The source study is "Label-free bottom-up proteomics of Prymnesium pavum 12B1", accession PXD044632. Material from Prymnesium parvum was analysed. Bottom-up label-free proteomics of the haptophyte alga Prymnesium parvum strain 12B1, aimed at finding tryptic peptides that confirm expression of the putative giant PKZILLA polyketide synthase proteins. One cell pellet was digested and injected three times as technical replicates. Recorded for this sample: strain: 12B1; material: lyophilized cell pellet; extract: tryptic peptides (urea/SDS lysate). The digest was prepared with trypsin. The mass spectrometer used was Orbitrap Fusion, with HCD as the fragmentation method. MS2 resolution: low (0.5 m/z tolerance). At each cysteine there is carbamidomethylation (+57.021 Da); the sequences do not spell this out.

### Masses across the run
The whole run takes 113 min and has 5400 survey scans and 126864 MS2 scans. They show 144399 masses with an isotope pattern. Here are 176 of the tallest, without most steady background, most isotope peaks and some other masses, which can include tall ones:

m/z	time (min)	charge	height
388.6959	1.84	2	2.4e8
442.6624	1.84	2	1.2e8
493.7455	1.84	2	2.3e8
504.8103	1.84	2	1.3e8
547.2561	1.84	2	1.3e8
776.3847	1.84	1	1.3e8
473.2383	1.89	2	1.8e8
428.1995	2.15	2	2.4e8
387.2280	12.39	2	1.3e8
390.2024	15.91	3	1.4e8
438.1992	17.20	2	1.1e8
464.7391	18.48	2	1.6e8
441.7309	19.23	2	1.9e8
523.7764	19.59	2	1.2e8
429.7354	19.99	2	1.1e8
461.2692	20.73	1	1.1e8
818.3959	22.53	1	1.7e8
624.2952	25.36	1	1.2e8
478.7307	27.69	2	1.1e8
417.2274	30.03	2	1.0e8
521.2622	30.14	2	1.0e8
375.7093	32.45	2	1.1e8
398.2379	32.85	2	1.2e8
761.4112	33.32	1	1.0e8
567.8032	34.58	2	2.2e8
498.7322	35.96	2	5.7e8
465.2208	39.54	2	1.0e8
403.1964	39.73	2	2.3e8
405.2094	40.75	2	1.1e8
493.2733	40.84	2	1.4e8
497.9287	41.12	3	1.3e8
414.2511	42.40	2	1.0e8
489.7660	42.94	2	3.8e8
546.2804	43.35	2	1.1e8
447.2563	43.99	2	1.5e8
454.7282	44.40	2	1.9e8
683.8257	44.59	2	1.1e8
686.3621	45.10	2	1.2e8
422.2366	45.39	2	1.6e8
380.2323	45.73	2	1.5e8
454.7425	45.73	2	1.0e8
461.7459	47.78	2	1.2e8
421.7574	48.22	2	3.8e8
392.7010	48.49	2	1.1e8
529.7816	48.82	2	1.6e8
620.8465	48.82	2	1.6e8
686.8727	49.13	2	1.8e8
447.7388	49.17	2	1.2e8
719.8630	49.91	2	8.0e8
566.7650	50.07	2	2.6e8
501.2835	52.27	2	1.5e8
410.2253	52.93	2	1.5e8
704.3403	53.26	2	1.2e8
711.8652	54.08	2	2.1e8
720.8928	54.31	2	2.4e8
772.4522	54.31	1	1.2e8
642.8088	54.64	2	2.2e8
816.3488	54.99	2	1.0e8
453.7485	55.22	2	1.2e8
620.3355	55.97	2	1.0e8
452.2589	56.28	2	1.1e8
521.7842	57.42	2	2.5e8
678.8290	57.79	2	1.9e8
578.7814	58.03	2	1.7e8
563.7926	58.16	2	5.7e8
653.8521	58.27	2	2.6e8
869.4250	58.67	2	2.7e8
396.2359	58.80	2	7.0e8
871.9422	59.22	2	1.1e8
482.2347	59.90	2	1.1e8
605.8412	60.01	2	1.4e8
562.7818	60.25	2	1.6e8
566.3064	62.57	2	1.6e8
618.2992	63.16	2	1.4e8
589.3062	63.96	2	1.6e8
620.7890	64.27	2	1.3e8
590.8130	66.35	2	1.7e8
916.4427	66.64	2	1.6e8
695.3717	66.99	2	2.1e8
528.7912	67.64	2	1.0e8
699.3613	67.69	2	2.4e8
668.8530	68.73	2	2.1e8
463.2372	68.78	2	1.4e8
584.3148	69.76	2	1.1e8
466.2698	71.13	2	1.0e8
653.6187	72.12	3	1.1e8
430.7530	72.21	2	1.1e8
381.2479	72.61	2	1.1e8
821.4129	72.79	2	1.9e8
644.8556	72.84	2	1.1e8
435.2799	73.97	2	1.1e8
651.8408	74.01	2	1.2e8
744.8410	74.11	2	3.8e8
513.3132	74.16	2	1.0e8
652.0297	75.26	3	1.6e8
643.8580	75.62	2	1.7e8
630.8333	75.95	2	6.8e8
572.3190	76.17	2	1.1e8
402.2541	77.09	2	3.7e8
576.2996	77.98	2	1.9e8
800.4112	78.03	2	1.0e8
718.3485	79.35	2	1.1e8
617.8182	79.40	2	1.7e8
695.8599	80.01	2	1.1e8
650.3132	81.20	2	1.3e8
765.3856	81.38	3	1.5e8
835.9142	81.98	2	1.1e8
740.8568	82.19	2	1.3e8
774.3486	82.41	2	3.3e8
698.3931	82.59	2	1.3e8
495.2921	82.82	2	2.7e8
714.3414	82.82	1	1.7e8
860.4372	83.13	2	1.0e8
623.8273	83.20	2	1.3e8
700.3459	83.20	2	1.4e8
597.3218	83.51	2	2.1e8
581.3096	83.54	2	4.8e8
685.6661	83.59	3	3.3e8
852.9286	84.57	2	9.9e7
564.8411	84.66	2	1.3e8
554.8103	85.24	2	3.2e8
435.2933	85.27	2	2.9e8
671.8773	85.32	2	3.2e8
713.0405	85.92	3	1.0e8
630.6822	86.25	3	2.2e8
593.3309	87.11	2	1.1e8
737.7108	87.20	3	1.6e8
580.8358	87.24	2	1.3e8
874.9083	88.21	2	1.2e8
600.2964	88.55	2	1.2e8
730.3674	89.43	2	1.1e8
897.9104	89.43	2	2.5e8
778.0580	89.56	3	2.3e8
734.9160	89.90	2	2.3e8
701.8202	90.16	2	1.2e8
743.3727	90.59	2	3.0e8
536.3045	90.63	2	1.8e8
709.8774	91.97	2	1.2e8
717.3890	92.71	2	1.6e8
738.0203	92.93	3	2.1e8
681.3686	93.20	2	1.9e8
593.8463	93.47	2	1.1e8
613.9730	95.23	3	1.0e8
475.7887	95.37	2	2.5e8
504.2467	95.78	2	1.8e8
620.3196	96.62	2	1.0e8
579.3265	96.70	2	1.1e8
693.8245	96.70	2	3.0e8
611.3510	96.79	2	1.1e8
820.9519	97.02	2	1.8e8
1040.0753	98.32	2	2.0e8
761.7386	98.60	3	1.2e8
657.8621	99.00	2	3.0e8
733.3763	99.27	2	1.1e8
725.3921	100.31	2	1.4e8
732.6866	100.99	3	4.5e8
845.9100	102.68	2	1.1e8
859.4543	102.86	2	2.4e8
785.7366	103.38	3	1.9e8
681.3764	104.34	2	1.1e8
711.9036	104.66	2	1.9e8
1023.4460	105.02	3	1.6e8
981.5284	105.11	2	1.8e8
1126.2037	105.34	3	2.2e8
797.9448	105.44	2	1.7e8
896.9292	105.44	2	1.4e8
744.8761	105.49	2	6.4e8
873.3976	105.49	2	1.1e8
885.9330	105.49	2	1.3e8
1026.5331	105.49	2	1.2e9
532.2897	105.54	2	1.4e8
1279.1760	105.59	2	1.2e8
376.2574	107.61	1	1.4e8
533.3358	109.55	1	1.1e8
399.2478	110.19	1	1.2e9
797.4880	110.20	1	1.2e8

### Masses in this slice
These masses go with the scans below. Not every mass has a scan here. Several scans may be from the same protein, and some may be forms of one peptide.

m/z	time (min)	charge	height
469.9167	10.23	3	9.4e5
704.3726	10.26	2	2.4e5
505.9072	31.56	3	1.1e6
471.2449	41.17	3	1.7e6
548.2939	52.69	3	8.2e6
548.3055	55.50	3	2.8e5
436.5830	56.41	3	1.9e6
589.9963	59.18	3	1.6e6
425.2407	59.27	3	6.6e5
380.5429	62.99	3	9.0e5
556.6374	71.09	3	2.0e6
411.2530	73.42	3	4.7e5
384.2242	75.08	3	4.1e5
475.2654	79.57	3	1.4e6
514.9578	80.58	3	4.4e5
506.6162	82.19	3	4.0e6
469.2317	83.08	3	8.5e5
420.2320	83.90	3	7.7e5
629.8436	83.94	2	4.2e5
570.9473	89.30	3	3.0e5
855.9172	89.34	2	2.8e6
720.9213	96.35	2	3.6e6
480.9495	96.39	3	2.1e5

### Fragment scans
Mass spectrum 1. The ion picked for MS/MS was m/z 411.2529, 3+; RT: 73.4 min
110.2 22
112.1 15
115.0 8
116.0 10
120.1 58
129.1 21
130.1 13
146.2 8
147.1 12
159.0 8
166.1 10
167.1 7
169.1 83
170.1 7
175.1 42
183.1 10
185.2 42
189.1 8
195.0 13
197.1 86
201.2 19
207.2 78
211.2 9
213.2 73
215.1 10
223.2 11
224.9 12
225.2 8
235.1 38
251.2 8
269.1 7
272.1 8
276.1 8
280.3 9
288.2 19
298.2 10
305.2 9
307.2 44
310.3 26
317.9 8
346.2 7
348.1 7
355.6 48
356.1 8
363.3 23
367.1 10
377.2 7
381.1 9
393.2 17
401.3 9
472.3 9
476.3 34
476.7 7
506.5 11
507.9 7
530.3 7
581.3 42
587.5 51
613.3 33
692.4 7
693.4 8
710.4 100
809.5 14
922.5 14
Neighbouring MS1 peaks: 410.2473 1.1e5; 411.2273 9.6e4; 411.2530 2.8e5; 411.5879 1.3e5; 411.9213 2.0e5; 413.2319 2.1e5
Candidate peptides:
- LPVLVPHISTR	secure
Protein: Protein kinase domain-containing protein (AB1Y20_016196, A0AB34IFN7)
Explained peaks:
110.2	immonium H
175.1	y1
183.1	a2
211.2	b2
276.1	y2
298.2	y5-H2O(2+)
307.2	y5(2+)
310.3	b3
346.2	y3-NH3
355.6	y6(2+)
363.3	y3
476.3	y4
613.3	y5
692.4	y6-H2O
693.4	y6-NH3
710.4	y6
809.5	y7
922.5	y8

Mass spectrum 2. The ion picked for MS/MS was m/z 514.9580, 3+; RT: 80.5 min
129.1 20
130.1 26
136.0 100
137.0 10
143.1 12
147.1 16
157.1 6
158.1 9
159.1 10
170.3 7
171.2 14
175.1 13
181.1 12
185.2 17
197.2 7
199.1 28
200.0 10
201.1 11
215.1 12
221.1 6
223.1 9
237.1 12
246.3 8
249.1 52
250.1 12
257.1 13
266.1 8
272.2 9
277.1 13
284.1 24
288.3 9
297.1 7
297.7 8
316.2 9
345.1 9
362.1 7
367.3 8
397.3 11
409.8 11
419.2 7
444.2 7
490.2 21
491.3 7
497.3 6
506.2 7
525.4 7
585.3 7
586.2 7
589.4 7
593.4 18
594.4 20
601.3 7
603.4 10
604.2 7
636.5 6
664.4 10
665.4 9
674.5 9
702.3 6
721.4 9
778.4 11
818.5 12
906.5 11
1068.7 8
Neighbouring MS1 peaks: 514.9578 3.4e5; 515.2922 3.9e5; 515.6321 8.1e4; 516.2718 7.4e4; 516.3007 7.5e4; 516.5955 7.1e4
Candidate peptides:
- LYPTYGAIAPVLHK	secure
Protein: Pyrrolo-quinoline quinone repeat domain-containing protein (AB1Y20_017575, A0AB34JKX9)
Explained peaks:
129.1	y1-H2O
130.1	y1-NH3
136.0	immonium Y
147.1	y1
199.1	y3(2+)
249.1	a2
266.1	y2-H2O
277.1	b2
284.1	y2
397.3	y3
585.3	y11(2+)
593.4	y5
664.4	y6
1068.7	y10

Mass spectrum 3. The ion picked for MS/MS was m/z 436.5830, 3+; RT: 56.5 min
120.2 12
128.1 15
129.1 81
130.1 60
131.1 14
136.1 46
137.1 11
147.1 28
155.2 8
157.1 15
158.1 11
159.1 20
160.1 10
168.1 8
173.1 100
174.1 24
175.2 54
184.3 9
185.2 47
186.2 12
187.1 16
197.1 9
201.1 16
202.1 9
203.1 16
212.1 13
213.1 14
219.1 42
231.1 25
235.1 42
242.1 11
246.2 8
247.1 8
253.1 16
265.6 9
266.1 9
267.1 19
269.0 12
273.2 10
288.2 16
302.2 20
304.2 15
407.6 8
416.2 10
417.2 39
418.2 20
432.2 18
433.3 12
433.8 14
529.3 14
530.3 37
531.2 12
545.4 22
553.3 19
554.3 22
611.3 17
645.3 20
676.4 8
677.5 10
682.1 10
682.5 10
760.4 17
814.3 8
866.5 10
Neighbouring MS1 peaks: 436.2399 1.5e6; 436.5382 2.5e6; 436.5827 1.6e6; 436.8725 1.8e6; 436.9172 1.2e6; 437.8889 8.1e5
Candidate peptides:
- VLTEALQHQLR	favoured
Protein: Uncharacterized protein (AB1Y20_004053, A0AB34J6F8), if the peptide is right
Explained peaks:
157.1	y1-H2O
175.2	y1
185.2	a2
213.1	b2
288.2	y2
416.2	y3
553.3	y4

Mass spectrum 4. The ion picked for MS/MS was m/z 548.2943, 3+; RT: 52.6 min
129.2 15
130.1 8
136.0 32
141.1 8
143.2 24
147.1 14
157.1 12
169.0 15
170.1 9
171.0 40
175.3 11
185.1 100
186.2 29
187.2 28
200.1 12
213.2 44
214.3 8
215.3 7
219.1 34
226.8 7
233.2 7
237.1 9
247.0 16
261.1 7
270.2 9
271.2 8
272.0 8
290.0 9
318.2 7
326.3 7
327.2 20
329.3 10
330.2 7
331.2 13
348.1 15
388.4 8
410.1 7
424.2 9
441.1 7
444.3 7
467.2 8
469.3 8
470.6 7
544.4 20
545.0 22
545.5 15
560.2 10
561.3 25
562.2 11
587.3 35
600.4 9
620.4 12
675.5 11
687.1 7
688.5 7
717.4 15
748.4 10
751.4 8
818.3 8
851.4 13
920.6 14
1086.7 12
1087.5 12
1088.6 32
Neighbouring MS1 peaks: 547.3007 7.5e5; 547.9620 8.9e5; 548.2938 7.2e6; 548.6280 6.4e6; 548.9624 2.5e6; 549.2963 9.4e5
Candidate peptides: no reliable match

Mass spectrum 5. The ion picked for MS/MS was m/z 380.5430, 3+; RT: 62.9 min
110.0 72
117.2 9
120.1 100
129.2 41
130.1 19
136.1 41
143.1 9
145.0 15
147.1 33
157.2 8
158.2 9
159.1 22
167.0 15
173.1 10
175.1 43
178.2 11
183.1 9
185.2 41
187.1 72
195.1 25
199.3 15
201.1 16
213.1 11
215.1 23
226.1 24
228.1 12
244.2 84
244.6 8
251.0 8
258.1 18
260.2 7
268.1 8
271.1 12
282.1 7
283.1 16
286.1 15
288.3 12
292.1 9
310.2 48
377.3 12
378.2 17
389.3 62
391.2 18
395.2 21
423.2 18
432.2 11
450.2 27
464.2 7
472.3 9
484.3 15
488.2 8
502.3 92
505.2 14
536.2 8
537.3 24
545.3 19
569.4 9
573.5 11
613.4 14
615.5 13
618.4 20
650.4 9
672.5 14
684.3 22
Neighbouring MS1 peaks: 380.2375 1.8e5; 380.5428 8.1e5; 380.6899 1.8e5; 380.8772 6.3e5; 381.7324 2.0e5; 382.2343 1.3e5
Candidate peptides:
- VLDGHINFPK	secure
Protein: cGMP-dependent protein kinase (AB1Y20_001277, A0AB34K777)
Explained peaks:
110.0	immonium H
120.1	immonium F
129.2	y1-H2O
147.1	y1
185.2	a2
195.1	b2-H2O
213.1	b2
226.1	y2-H2O
244.2	y2
378.2	y6(2+)
391.2	y3
464.2	y8(2+)
488.2	y4-NH3 or b9-H2O(2+)
505.2	y4
618.4	y5

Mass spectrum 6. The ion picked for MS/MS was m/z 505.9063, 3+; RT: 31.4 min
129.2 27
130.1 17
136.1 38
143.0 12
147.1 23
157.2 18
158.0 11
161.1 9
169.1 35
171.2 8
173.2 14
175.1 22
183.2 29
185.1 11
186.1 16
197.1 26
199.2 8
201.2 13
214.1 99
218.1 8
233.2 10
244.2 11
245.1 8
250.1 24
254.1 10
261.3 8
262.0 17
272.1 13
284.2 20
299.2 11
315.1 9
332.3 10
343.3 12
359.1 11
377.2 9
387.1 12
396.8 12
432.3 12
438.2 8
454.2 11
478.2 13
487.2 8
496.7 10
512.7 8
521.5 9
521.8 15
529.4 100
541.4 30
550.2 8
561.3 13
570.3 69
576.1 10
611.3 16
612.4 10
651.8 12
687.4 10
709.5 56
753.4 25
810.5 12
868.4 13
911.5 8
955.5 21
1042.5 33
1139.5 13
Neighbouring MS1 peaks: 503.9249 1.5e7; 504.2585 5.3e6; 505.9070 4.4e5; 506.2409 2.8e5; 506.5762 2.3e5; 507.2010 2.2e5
Candidate peptides:
- VNYPSSDSHPASVR	secure
Protein: phenylalanine--tRNA ligase (AB1Y20_021798, A0AB34JN91)
Explained peaks:
136.1	immonium Y
157.2	y1-H2O
175.1	y1
186.1	a2
197.1	b2-NH3
214.1	b2
377.2	b3 or y7(2+)
432.3	y4
478.2	y9(2+)
521.8	y10(2+)
529.4	y5
561.3	b5
570.3	y11(2+)
651.8	y12(2+)
753.4	y7
868.4	y8
955.5	y9
1042.5	y10
1139.5	y11

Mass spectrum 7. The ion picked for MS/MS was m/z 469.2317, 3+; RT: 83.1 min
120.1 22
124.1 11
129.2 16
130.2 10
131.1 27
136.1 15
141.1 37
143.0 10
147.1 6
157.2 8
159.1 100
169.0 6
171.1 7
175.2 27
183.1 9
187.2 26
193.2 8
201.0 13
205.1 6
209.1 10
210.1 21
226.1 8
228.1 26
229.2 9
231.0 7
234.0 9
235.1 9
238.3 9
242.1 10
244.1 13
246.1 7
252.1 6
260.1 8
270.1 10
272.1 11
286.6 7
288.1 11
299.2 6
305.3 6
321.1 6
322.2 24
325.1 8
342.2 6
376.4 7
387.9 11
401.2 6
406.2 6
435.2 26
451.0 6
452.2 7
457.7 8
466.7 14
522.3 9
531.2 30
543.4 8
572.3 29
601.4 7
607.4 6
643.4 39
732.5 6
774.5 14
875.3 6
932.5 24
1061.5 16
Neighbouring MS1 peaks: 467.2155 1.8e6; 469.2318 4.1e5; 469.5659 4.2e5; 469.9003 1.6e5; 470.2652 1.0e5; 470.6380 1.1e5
Candidate peptides:
- GTSVEGTMAHLFR	secure
Protein: ubiquitinyl hydrolase 1 (AB1Y20_003766, A0AB34J5M5)
Explained peaks:
120.1	immonium F
131.1	a2
141.1	b2-H2O
157.2	y1-H2O
159.1	b2
175.2	y1
228.1	b3-H2O
246.1	b3
322.2	y2
387.9	y6(2+) or y10(3+)
435.2	y3
466.7	y8(2+)
522.3	y9-H2O(2+)
531.2	b6 or y9(2+)
572.3	y4
607.4	b12-H2O(2+)
643.4	y5
774.5	y6
875.3	y7
932.5	y8
1061.5	y9

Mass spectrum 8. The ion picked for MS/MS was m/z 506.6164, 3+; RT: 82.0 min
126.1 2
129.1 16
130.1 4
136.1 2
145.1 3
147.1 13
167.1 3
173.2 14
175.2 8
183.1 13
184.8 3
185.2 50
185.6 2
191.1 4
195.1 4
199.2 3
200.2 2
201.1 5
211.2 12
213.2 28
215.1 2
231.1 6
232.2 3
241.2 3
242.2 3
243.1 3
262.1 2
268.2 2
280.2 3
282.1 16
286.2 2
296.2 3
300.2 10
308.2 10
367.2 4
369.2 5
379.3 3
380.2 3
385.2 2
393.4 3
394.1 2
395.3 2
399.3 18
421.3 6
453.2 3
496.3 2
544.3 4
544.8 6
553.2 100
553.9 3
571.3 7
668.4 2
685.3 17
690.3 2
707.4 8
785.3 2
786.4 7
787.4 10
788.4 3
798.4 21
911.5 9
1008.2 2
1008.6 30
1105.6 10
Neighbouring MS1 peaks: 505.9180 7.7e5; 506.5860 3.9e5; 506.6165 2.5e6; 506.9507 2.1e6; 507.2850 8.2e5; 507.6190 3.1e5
Candidate peptides:
- VLSLPPIINGDHSR	secure
Protein: phenylalanine--tRNA ligase (AB1Y20_021798, A0AB34JN91)
Explained peaks:
175.2	y1
185.2	a2
213.2	b2
262.1	y2
282.1	b3-H2O
286.2	y5(2+)
300.2	b3
395.3	b4-H2O
399.3	y3
553.2	y10(2+)
571.3	y5
668.4	y6-NH3
685.3	y6
798.4	y7
911.5	y8
1008.6	y9
1105.6	y10

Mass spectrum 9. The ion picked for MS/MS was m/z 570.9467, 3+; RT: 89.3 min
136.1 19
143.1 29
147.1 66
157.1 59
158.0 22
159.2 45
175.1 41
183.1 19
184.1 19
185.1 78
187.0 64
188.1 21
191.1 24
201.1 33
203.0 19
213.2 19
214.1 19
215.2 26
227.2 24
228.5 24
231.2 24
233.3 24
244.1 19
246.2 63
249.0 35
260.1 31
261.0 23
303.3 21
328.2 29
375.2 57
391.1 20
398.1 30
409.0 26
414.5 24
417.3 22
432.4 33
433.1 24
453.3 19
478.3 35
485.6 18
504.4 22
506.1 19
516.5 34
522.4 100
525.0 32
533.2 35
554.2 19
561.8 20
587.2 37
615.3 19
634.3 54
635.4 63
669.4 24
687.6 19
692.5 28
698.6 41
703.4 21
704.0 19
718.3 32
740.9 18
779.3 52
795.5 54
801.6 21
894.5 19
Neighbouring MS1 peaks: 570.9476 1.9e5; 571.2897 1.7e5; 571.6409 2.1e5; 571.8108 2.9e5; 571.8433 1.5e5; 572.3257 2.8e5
Candidate peptides:
- VITM[+15.9949]ENLDSGLFEAR	secure
Protein: Uncharacterized protein (AB1Y20_022613, A0AB34JHN5)
Explained peaks:
157.1	y1-H2O
175.1	y1
185.1	a2
213.2	b2
246.2	y2
375.2	y3
504.4	y9(2+)
522.4	y4
635.4	y5
692.5	y6
779.3	y7
894.5	y8

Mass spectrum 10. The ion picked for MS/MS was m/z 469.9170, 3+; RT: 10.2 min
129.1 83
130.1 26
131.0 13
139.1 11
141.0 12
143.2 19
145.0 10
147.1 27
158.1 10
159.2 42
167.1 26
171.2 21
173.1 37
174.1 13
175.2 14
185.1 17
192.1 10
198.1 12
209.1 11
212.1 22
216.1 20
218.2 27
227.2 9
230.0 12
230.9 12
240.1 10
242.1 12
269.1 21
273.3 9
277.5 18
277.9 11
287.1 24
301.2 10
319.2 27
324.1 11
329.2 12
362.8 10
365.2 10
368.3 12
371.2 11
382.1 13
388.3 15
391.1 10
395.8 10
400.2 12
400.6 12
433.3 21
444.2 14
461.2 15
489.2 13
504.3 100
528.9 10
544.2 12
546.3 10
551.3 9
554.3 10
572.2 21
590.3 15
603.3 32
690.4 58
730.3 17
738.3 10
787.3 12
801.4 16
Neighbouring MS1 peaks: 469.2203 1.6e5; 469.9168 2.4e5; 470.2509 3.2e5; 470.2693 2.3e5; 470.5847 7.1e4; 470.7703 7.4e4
Candidate peptides:
- KTSATTQSVANTAK	secure
Protein: Sugar phosphate transporter domain-containing protein (AB1Y20_012577, A0AB34II93)
Explained peaks:
129.1	y1-H2O
147.1	y1
159.2	b3(2+)
218.2	y2
301.2	y3-H2O
319.2	y3
371.2	b4-NH3
388.3	b4
433.3	y4
489.2	b5
504.3	y5
546.3	y11(2+)
590.3	b6
603.3	y6
690.4	y7

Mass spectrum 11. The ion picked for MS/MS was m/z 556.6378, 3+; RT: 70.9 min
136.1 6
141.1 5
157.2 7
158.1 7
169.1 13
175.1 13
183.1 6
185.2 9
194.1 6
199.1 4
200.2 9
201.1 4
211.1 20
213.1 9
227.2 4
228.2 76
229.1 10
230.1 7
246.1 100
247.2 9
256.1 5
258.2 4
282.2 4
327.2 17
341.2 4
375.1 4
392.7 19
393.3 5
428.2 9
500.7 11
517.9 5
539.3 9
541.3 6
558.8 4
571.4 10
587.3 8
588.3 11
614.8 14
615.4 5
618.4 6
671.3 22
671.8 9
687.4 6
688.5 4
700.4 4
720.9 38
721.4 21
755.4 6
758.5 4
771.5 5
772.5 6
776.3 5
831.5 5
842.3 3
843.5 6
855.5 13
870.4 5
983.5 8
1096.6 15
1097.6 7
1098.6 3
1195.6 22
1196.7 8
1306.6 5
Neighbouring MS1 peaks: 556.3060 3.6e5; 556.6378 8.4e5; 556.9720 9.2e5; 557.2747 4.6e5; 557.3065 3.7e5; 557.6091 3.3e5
Candidate peptides:
- VQVLLDTDGRPLDAR	secure
Protein: Uncharacterized protein (AB1Y20_017270, A0AB34JK02)
Explained peaks:
157.2	y1-H2O
175.1	y1
200.2	a2
211.1	b2-NH3
228.2	b2
246.1	y2
327.2	b3
392.7	y7(2+)
500.7	y9(2+)
558.8	y10(2+)
571.4	y5
614.8	y11(2+)
671.3	y12(2+)
720.9	y13(2+)
983.5	y9-NH3

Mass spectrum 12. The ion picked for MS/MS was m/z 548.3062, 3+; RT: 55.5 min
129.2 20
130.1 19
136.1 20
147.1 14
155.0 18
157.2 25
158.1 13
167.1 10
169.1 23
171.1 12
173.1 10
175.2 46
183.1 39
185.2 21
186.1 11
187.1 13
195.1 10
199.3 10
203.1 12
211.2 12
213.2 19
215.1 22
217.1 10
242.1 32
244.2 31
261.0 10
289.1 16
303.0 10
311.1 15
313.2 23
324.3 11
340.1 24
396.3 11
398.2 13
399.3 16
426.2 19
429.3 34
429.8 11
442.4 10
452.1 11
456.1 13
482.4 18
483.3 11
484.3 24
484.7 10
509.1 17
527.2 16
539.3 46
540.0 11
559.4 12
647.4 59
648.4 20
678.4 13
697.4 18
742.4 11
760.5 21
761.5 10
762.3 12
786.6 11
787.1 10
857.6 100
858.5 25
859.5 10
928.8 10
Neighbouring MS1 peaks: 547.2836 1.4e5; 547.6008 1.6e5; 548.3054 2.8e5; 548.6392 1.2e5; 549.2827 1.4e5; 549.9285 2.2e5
Candidate peptides:
- PGSALTSTAPIGSSLKR	secure
Protein: 6-phosphofructo-2-kinase domain-containing protein (AB1Y20_020485, A0AB34JXP8)
Explained peaks:
155.0	b2
175.2	y1
242.1	b3
313.2	b4
398.2	y3-H2O or a5
399.3	y3-NH3
426.2	b5
429.3	y8(2+)
442.4	b10(2+)
527.2	b6 or b12(2+)
647.4	y6
648.4	y6 13C
742.4	y7-H2O
760.5	y7
761.5	y7 13C
857.6	y8
858.5	y8 13C

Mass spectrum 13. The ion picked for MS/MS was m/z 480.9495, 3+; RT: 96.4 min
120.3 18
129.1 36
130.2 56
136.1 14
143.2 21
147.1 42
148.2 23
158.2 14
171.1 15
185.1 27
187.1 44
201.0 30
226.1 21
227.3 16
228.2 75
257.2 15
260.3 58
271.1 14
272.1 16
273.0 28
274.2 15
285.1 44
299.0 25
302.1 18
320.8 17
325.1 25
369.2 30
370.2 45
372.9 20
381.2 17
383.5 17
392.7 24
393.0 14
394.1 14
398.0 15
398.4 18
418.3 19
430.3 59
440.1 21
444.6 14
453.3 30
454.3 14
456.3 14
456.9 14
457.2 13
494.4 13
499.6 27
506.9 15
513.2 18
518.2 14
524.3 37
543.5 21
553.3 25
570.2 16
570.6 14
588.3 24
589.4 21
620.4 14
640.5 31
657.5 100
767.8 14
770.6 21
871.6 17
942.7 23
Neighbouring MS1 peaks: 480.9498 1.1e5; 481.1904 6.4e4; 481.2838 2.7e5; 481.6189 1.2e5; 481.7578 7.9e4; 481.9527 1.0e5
Candidate peptides:
- LNAAEATINLGLIK	secure
Protein: Fibronectin type-III domain-containing protein (AB1Y20_005162, A0AB34J5E3)
Explained peaks:
129.1	y1-H2O
147.1	y1
187.1	y3(2+)
228.2	b2
260.3	y2
299.0	b3
370.2	b4
392.7	b8(2+)
430.3	y4
543.5	y5
553.3	b6-NH3
570.2	b6
657.5	y6
770.6	y7
871.6	y8
942.7	y9

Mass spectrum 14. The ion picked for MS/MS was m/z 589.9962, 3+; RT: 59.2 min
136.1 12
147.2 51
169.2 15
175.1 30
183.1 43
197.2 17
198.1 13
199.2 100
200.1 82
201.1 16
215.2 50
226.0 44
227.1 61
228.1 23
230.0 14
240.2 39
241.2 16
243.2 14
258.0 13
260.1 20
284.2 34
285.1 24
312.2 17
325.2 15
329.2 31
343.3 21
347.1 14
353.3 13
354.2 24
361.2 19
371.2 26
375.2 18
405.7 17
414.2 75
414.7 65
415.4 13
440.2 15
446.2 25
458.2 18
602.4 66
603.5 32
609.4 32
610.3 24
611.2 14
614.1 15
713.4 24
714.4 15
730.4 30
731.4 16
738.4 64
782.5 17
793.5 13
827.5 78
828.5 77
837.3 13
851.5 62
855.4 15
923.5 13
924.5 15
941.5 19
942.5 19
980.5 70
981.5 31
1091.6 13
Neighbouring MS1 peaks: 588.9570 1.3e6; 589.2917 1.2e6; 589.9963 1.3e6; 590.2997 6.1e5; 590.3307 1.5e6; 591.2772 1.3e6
Candidate peptides:
- ILEKPADSSPQGAITLK	secure
Protein: C2 domain-containing protein (AB1Y20_014132, A0AB34IHM8)
Explained peaks:
147.2	y1
199.2	a2
227.1	b2
260.1	y2
361.2	y3
414.2	y8(2+)
602.4	y6
603.5	y6 13C
713.4	y7-NH3
730.4	y7
731.4	y7 13C
827.5	y8
923.5	b9-H2O
941.5	b9

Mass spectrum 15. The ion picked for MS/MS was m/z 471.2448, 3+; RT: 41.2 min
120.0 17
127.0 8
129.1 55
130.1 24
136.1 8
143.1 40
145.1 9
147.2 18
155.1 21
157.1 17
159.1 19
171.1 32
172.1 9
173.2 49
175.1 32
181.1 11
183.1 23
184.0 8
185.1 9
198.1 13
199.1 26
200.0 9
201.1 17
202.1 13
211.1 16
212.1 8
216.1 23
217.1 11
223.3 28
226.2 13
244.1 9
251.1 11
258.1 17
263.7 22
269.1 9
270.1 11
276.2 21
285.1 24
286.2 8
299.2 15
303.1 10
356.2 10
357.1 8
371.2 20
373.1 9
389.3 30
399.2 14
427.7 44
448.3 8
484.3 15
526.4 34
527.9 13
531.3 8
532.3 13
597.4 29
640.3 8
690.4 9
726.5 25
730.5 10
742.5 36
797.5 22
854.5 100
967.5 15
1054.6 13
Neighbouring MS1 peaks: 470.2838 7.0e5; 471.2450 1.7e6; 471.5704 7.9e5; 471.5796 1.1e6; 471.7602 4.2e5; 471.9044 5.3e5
Candidate peptides:
- AATNSLGAEAHLTR	secure
Protein: Magnesium transporter (AB1Y20_005826, A0AB34J231)
Explained peaks:
143.1	b2
175.1	y1
216.1	a3
244.1	b3
263.7	y4(2+)
276.2	y2
299.2	b7-H2O(2+) or y5(2+)
389.3	y3
399.2	y7(2+) or b9-H2O(2+)
427.7	y8(2+)
484.3	y9(2+)
526.4	y4
527.9	y10(2+)
597.4	y5
726.5	y6
797.5	y7
854.5	y8
967.5	y9
1054.6	y10

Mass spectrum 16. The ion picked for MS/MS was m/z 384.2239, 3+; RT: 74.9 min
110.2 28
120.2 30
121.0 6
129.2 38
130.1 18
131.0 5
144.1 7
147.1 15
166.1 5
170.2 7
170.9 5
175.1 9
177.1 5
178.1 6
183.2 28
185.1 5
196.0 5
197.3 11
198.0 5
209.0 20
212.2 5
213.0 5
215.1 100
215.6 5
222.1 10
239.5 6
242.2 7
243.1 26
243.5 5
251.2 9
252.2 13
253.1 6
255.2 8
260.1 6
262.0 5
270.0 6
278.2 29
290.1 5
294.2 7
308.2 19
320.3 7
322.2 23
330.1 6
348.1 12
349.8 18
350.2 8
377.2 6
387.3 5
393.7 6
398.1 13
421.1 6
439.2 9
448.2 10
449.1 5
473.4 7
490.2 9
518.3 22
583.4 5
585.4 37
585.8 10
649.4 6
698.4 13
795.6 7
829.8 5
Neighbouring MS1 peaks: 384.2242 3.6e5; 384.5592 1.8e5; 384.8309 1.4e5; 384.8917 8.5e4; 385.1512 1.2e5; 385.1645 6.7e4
Candidate peptides:
- LEIPLHAVMK	secure
Protein: 6-phosphofructo-2-kinase domain-containing protein (AB1Y20_020485, A0AB34JXP8)
Explained peaks:
110.2	immonium H
129.2	y1-H2O
147.1	y1
215.1	a2
243.1	b2
260.1	y2-H2O
278.2	y2
349.8	y6(2+)
377.2	y3
398.1	y7(2+)
448.2	y4
585.4	y5
698.4	y6

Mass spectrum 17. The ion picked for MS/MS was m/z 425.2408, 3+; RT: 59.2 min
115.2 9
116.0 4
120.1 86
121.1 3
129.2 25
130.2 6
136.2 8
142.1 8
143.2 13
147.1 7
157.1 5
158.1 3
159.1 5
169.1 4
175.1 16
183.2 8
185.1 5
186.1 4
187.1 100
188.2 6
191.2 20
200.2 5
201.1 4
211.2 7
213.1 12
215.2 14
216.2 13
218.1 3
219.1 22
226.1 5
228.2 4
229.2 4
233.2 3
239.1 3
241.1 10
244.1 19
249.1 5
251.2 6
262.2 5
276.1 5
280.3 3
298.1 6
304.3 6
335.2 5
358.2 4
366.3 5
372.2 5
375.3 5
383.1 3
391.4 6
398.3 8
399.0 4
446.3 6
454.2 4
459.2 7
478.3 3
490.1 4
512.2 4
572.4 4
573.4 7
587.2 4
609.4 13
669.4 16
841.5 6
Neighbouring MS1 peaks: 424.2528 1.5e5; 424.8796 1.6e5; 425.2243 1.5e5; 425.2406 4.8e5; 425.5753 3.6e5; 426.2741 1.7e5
Candidate peptides:
- TIFAGDPLSKPK	secure
Protein: TLC domain-containing protein (AB1Y20_008687, A0AB34ISD7)
Explained peaks:
120.1	immonium F
129.2	y1-H2O
147.1	y1
187.1	a2
215.2	b2
244.1	y2
335.2	y6(2+)
459.2	y4
572.4	y5
669.4	y6
841.5	y8

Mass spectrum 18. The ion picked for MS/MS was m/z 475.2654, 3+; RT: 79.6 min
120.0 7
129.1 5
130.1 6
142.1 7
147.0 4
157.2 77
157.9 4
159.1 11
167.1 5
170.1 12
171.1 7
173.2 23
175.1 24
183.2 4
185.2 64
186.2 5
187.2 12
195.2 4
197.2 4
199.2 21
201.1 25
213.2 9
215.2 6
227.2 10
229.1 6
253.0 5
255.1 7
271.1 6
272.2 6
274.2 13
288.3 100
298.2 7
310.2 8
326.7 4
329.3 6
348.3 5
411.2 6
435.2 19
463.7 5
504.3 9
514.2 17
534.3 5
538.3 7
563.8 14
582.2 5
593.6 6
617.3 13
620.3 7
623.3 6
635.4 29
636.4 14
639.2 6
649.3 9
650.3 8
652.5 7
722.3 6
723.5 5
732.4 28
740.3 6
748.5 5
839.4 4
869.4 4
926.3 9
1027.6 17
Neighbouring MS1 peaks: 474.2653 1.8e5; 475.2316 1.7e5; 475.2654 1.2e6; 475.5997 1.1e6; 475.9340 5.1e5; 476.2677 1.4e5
Candidate peptides:
- ALLVTGHDLTDLR	secure
Protein: Hydroxylamine reductase (AB1Y20_016889, A0AB34IBF6)
Explained peaks:
157.2	a2
175.1	y1
185.2	b2
199.2	b4(2+)
288.3	y2
298.2	b3
435.2	y7(2+)
463.7	y8(2+)
504.3	y4
514.2	y9(2+)
563.8	y10(2+)
617.3	y5
620.3	y11(2+)
732.4	y6
869.4	y7
926.3	y8
1027.6	y9

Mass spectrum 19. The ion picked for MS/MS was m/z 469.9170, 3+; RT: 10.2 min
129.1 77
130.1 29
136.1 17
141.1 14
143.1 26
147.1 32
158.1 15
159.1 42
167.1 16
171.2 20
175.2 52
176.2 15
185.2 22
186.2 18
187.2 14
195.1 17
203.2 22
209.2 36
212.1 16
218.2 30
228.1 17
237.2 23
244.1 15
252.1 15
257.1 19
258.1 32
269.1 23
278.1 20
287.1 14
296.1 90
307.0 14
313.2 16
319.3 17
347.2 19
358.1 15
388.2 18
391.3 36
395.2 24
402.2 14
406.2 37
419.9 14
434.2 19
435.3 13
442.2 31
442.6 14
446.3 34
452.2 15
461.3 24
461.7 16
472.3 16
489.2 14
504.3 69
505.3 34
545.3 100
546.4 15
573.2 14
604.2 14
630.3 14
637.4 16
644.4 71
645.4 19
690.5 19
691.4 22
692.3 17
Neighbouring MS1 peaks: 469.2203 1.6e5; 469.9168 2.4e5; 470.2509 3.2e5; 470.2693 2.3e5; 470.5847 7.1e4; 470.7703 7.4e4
The same precursor as scan 10 and at about the same time. Shared peaks include scan 10's b3(2+), b4, b5, y1, y2, y3, y5 and y7.
Candidate peptides:
- KTSATTQSVANTAK	secure
Protein: Sugar phosphate transporter domain-containing protein (AB1Y20_012577, A0AB34II93)
Explained peaks:
129.1	y1-H2O
147.1	y1
159.1	b3(2+)
212.1	b2-H2O
218.2	y2
319.3	y3
388.2	b4
472.3	b5-NH3
489.2	b5
504.3	y5
545.3	b11(2+)
690.5	y7

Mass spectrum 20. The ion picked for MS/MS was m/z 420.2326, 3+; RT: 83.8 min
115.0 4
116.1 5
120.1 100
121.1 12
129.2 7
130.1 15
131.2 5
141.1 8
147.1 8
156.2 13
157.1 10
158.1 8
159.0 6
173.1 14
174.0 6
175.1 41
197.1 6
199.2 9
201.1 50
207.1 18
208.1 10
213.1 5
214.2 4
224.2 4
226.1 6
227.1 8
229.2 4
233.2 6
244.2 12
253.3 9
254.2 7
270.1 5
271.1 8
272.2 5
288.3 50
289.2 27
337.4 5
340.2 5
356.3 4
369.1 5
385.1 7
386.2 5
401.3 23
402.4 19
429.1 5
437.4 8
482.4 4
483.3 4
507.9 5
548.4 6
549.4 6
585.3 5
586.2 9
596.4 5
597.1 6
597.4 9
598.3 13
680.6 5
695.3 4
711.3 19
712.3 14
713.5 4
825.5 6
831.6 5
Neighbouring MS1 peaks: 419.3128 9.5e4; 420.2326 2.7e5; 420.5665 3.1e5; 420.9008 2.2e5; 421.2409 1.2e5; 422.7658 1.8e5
Candidate peptides:
- DIRPDNFLLR	secure
Protein: Protein kinase domain-containing protein (AB1Y20_017866, A0AB34JQL8)
Explained peaks:
120.1	immonium F
175.1	y1
201.1	a2
229.2	b2
288.3	y2
356.3	b6(2+)
401.3	y3
482.4	b4
548.4	y4
597.4	b5
711.3	b6

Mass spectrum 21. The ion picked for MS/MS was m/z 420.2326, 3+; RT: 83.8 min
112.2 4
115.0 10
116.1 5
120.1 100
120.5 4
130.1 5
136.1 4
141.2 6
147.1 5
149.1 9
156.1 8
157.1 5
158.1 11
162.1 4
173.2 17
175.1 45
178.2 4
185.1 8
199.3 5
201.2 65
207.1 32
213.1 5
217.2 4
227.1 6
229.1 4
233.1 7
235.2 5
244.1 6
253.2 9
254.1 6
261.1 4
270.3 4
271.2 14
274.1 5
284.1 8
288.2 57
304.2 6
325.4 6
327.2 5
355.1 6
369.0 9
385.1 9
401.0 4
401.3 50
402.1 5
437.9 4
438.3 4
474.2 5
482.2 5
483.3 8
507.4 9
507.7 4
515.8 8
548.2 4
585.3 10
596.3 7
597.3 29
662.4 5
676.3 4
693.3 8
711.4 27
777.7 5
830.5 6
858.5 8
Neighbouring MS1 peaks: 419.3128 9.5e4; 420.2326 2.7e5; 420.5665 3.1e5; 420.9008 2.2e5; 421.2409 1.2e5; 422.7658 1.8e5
Same precursor as scan 20 and at about the same time. Recurring here: that scan's b2, b4, b5, b6, y1, y2 and y3.
Candidate peptides:
- DIRPDNFLLR	secure
Protein: Protein kinase domain-containing protein (AB1Y20_017866, A0AB34JQL8)
Explained peaks:
120.1	immonium F
158.1	y1-NH3
175.1	y1
201.2	a2
229.1	b2
271.2	y2-NH3
288.2	y2
385.1	b3
401.3	y3
437.9	y7(2+)
482.2	b4
515.8	y8(2+)
597.3	b5
662.4	y5
693.3	b6-H2O
711.4	b6
858.5	b7

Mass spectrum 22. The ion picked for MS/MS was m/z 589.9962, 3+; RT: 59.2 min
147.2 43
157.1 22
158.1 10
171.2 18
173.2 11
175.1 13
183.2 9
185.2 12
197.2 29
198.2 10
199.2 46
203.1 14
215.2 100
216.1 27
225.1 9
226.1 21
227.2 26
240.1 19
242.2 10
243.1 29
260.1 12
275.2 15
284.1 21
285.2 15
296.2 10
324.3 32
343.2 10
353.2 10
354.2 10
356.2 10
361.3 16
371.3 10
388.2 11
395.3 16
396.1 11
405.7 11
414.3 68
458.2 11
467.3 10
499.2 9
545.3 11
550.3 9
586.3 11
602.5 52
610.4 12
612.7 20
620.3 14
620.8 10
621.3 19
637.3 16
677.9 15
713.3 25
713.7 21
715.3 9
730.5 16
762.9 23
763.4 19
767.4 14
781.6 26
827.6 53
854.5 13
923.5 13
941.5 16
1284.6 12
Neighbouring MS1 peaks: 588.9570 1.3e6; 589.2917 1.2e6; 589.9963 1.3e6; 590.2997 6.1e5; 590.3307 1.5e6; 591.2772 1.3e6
The same precursor as scan 14 and at about the same time. Shared peaks include scan 14's b9, y1, y2, y3, y6, y7, y8 and y8(2+).
Candidate peptides:
- ILEKPADSSPQGAITLK	secure
Protein: C2 domain-containing protein (AB1Y20_014132, A0AB34IHM8)
Explained peaks:
147.2	y1
199.2	a2
227.2	b2
260.1	y2
356.2	b3
361.3	y3
414.3	y8(2+)
467.3	b4-NH3
545.3	y5
602.5	y6
730.5	y7
767.4	b7
827.6	y8
854.5	b8
923.5	b9-H2O
941.5	b9
1284.6	y13

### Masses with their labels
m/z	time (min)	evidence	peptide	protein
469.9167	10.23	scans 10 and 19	KTSATTQSVANTAK	Sugar phosphate transporter domain-containing protein (A0AB34II93)
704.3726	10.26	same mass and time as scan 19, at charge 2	KTSATTQSVANTAK	Sugar phosphate transporter domain-containing protein (A0AB34II93)
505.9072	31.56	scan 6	VNYPSSDSHPASVR	phenylalanine--tRNA ligase (A0AB34JN91)
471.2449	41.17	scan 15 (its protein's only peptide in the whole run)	AATNSLGAEAHLTR	Magnesium transporter (A0AB34J231) (rests on one peptide)
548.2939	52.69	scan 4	unassigned	-
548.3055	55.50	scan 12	PGSALTSTAPIGSSLKR	6-phosphofructo-2-kinase domain-containing protein (A0AB34JXP8)
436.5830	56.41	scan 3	VLTEALQHQLR (uncertain)	Uncharacterized protein (A0AB34J6F8), if the peptide is right
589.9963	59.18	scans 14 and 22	ILEKPADSSPQGAITLK	C2 domain-containing protein (A0AB34IHM8)
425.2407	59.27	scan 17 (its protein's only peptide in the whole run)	TIFAGDPLSKPK	TLC domain-containing protein (A0AB34ISD7) (rests on one peptide)
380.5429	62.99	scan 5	VLDGHINFPK	cGMP-dependent protein kinase (A0AB34K777)
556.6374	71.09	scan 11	VQVLLDTDGRPLDAR	Uncharacterized protein (A0AB34JK02)
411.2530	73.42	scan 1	LPVLVPHISTR	Protein kinase domain-containing protein (A0AB34IFN7)
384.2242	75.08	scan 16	LEIPLHAVMK	6-phosphofructo-2-kinase domain-containing protein (A0AB34JXP8)
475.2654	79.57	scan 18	ALLVTGHDLTDLR	Hydroxylamine reductase (A0AB34IBF6)
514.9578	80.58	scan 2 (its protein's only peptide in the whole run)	LYPTYGAIAPVLHK	Pyrrolo-quinoline quinone repeat domain-containing protein (A0AB34JKX9) (rests on one peptide)
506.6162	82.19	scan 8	VLSLPPIINGDHSR	phenylalanine--tRNA ligase (A0AB34JN91)
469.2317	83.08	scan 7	GTSVEGTMAHLFR	ubiquitinyl hydrolase 1 (A0AB34J5M5)
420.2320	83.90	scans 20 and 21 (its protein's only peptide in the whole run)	DIRPDNFLLR	Protein kinase domain-containing protein (A0AB34JQL8) (rests on one peptide)
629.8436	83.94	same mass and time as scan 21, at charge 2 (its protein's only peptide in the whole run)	DIRPDNFLLR	Protein kinase domain-containing protein (A0AB34JQL8) (rests on one peptide)
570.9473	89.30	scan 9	VITM[+15.9949]ENLDSGLFEAR	Uncharacterized protein (A0AB34JHN5)
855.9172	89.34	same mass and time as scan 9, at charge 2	VITM[+15.9949]ENLDSGLFEAR	Uncharacterized protein (A0AB34JHN5)
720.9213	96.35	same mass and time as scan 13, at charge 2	LNAAEATINLGLIK	Fibronectin type-III domain-containing protein (A0AB34J5E3)
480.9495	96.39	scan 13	LNAAEATINLGLIK	Fibronectin type-III domain-containing protein (A0AB34J5E3)

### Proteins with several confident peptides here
- Scans 6 and 8: 2 peptides of phenylalanine--tRNA ligase (AB1Y20_021798, A0AB34JN91). These scans cover residues 229-242 and 288-301 of its 598 residues.
- Scans 12 and 16: 2 peptides of 6-phosphofructo-2-kinase domain-containing protein (AB1Y20_020485, A0AB34JXP8). These scans cover residues 2-18 and 603-612 of its 651 residues.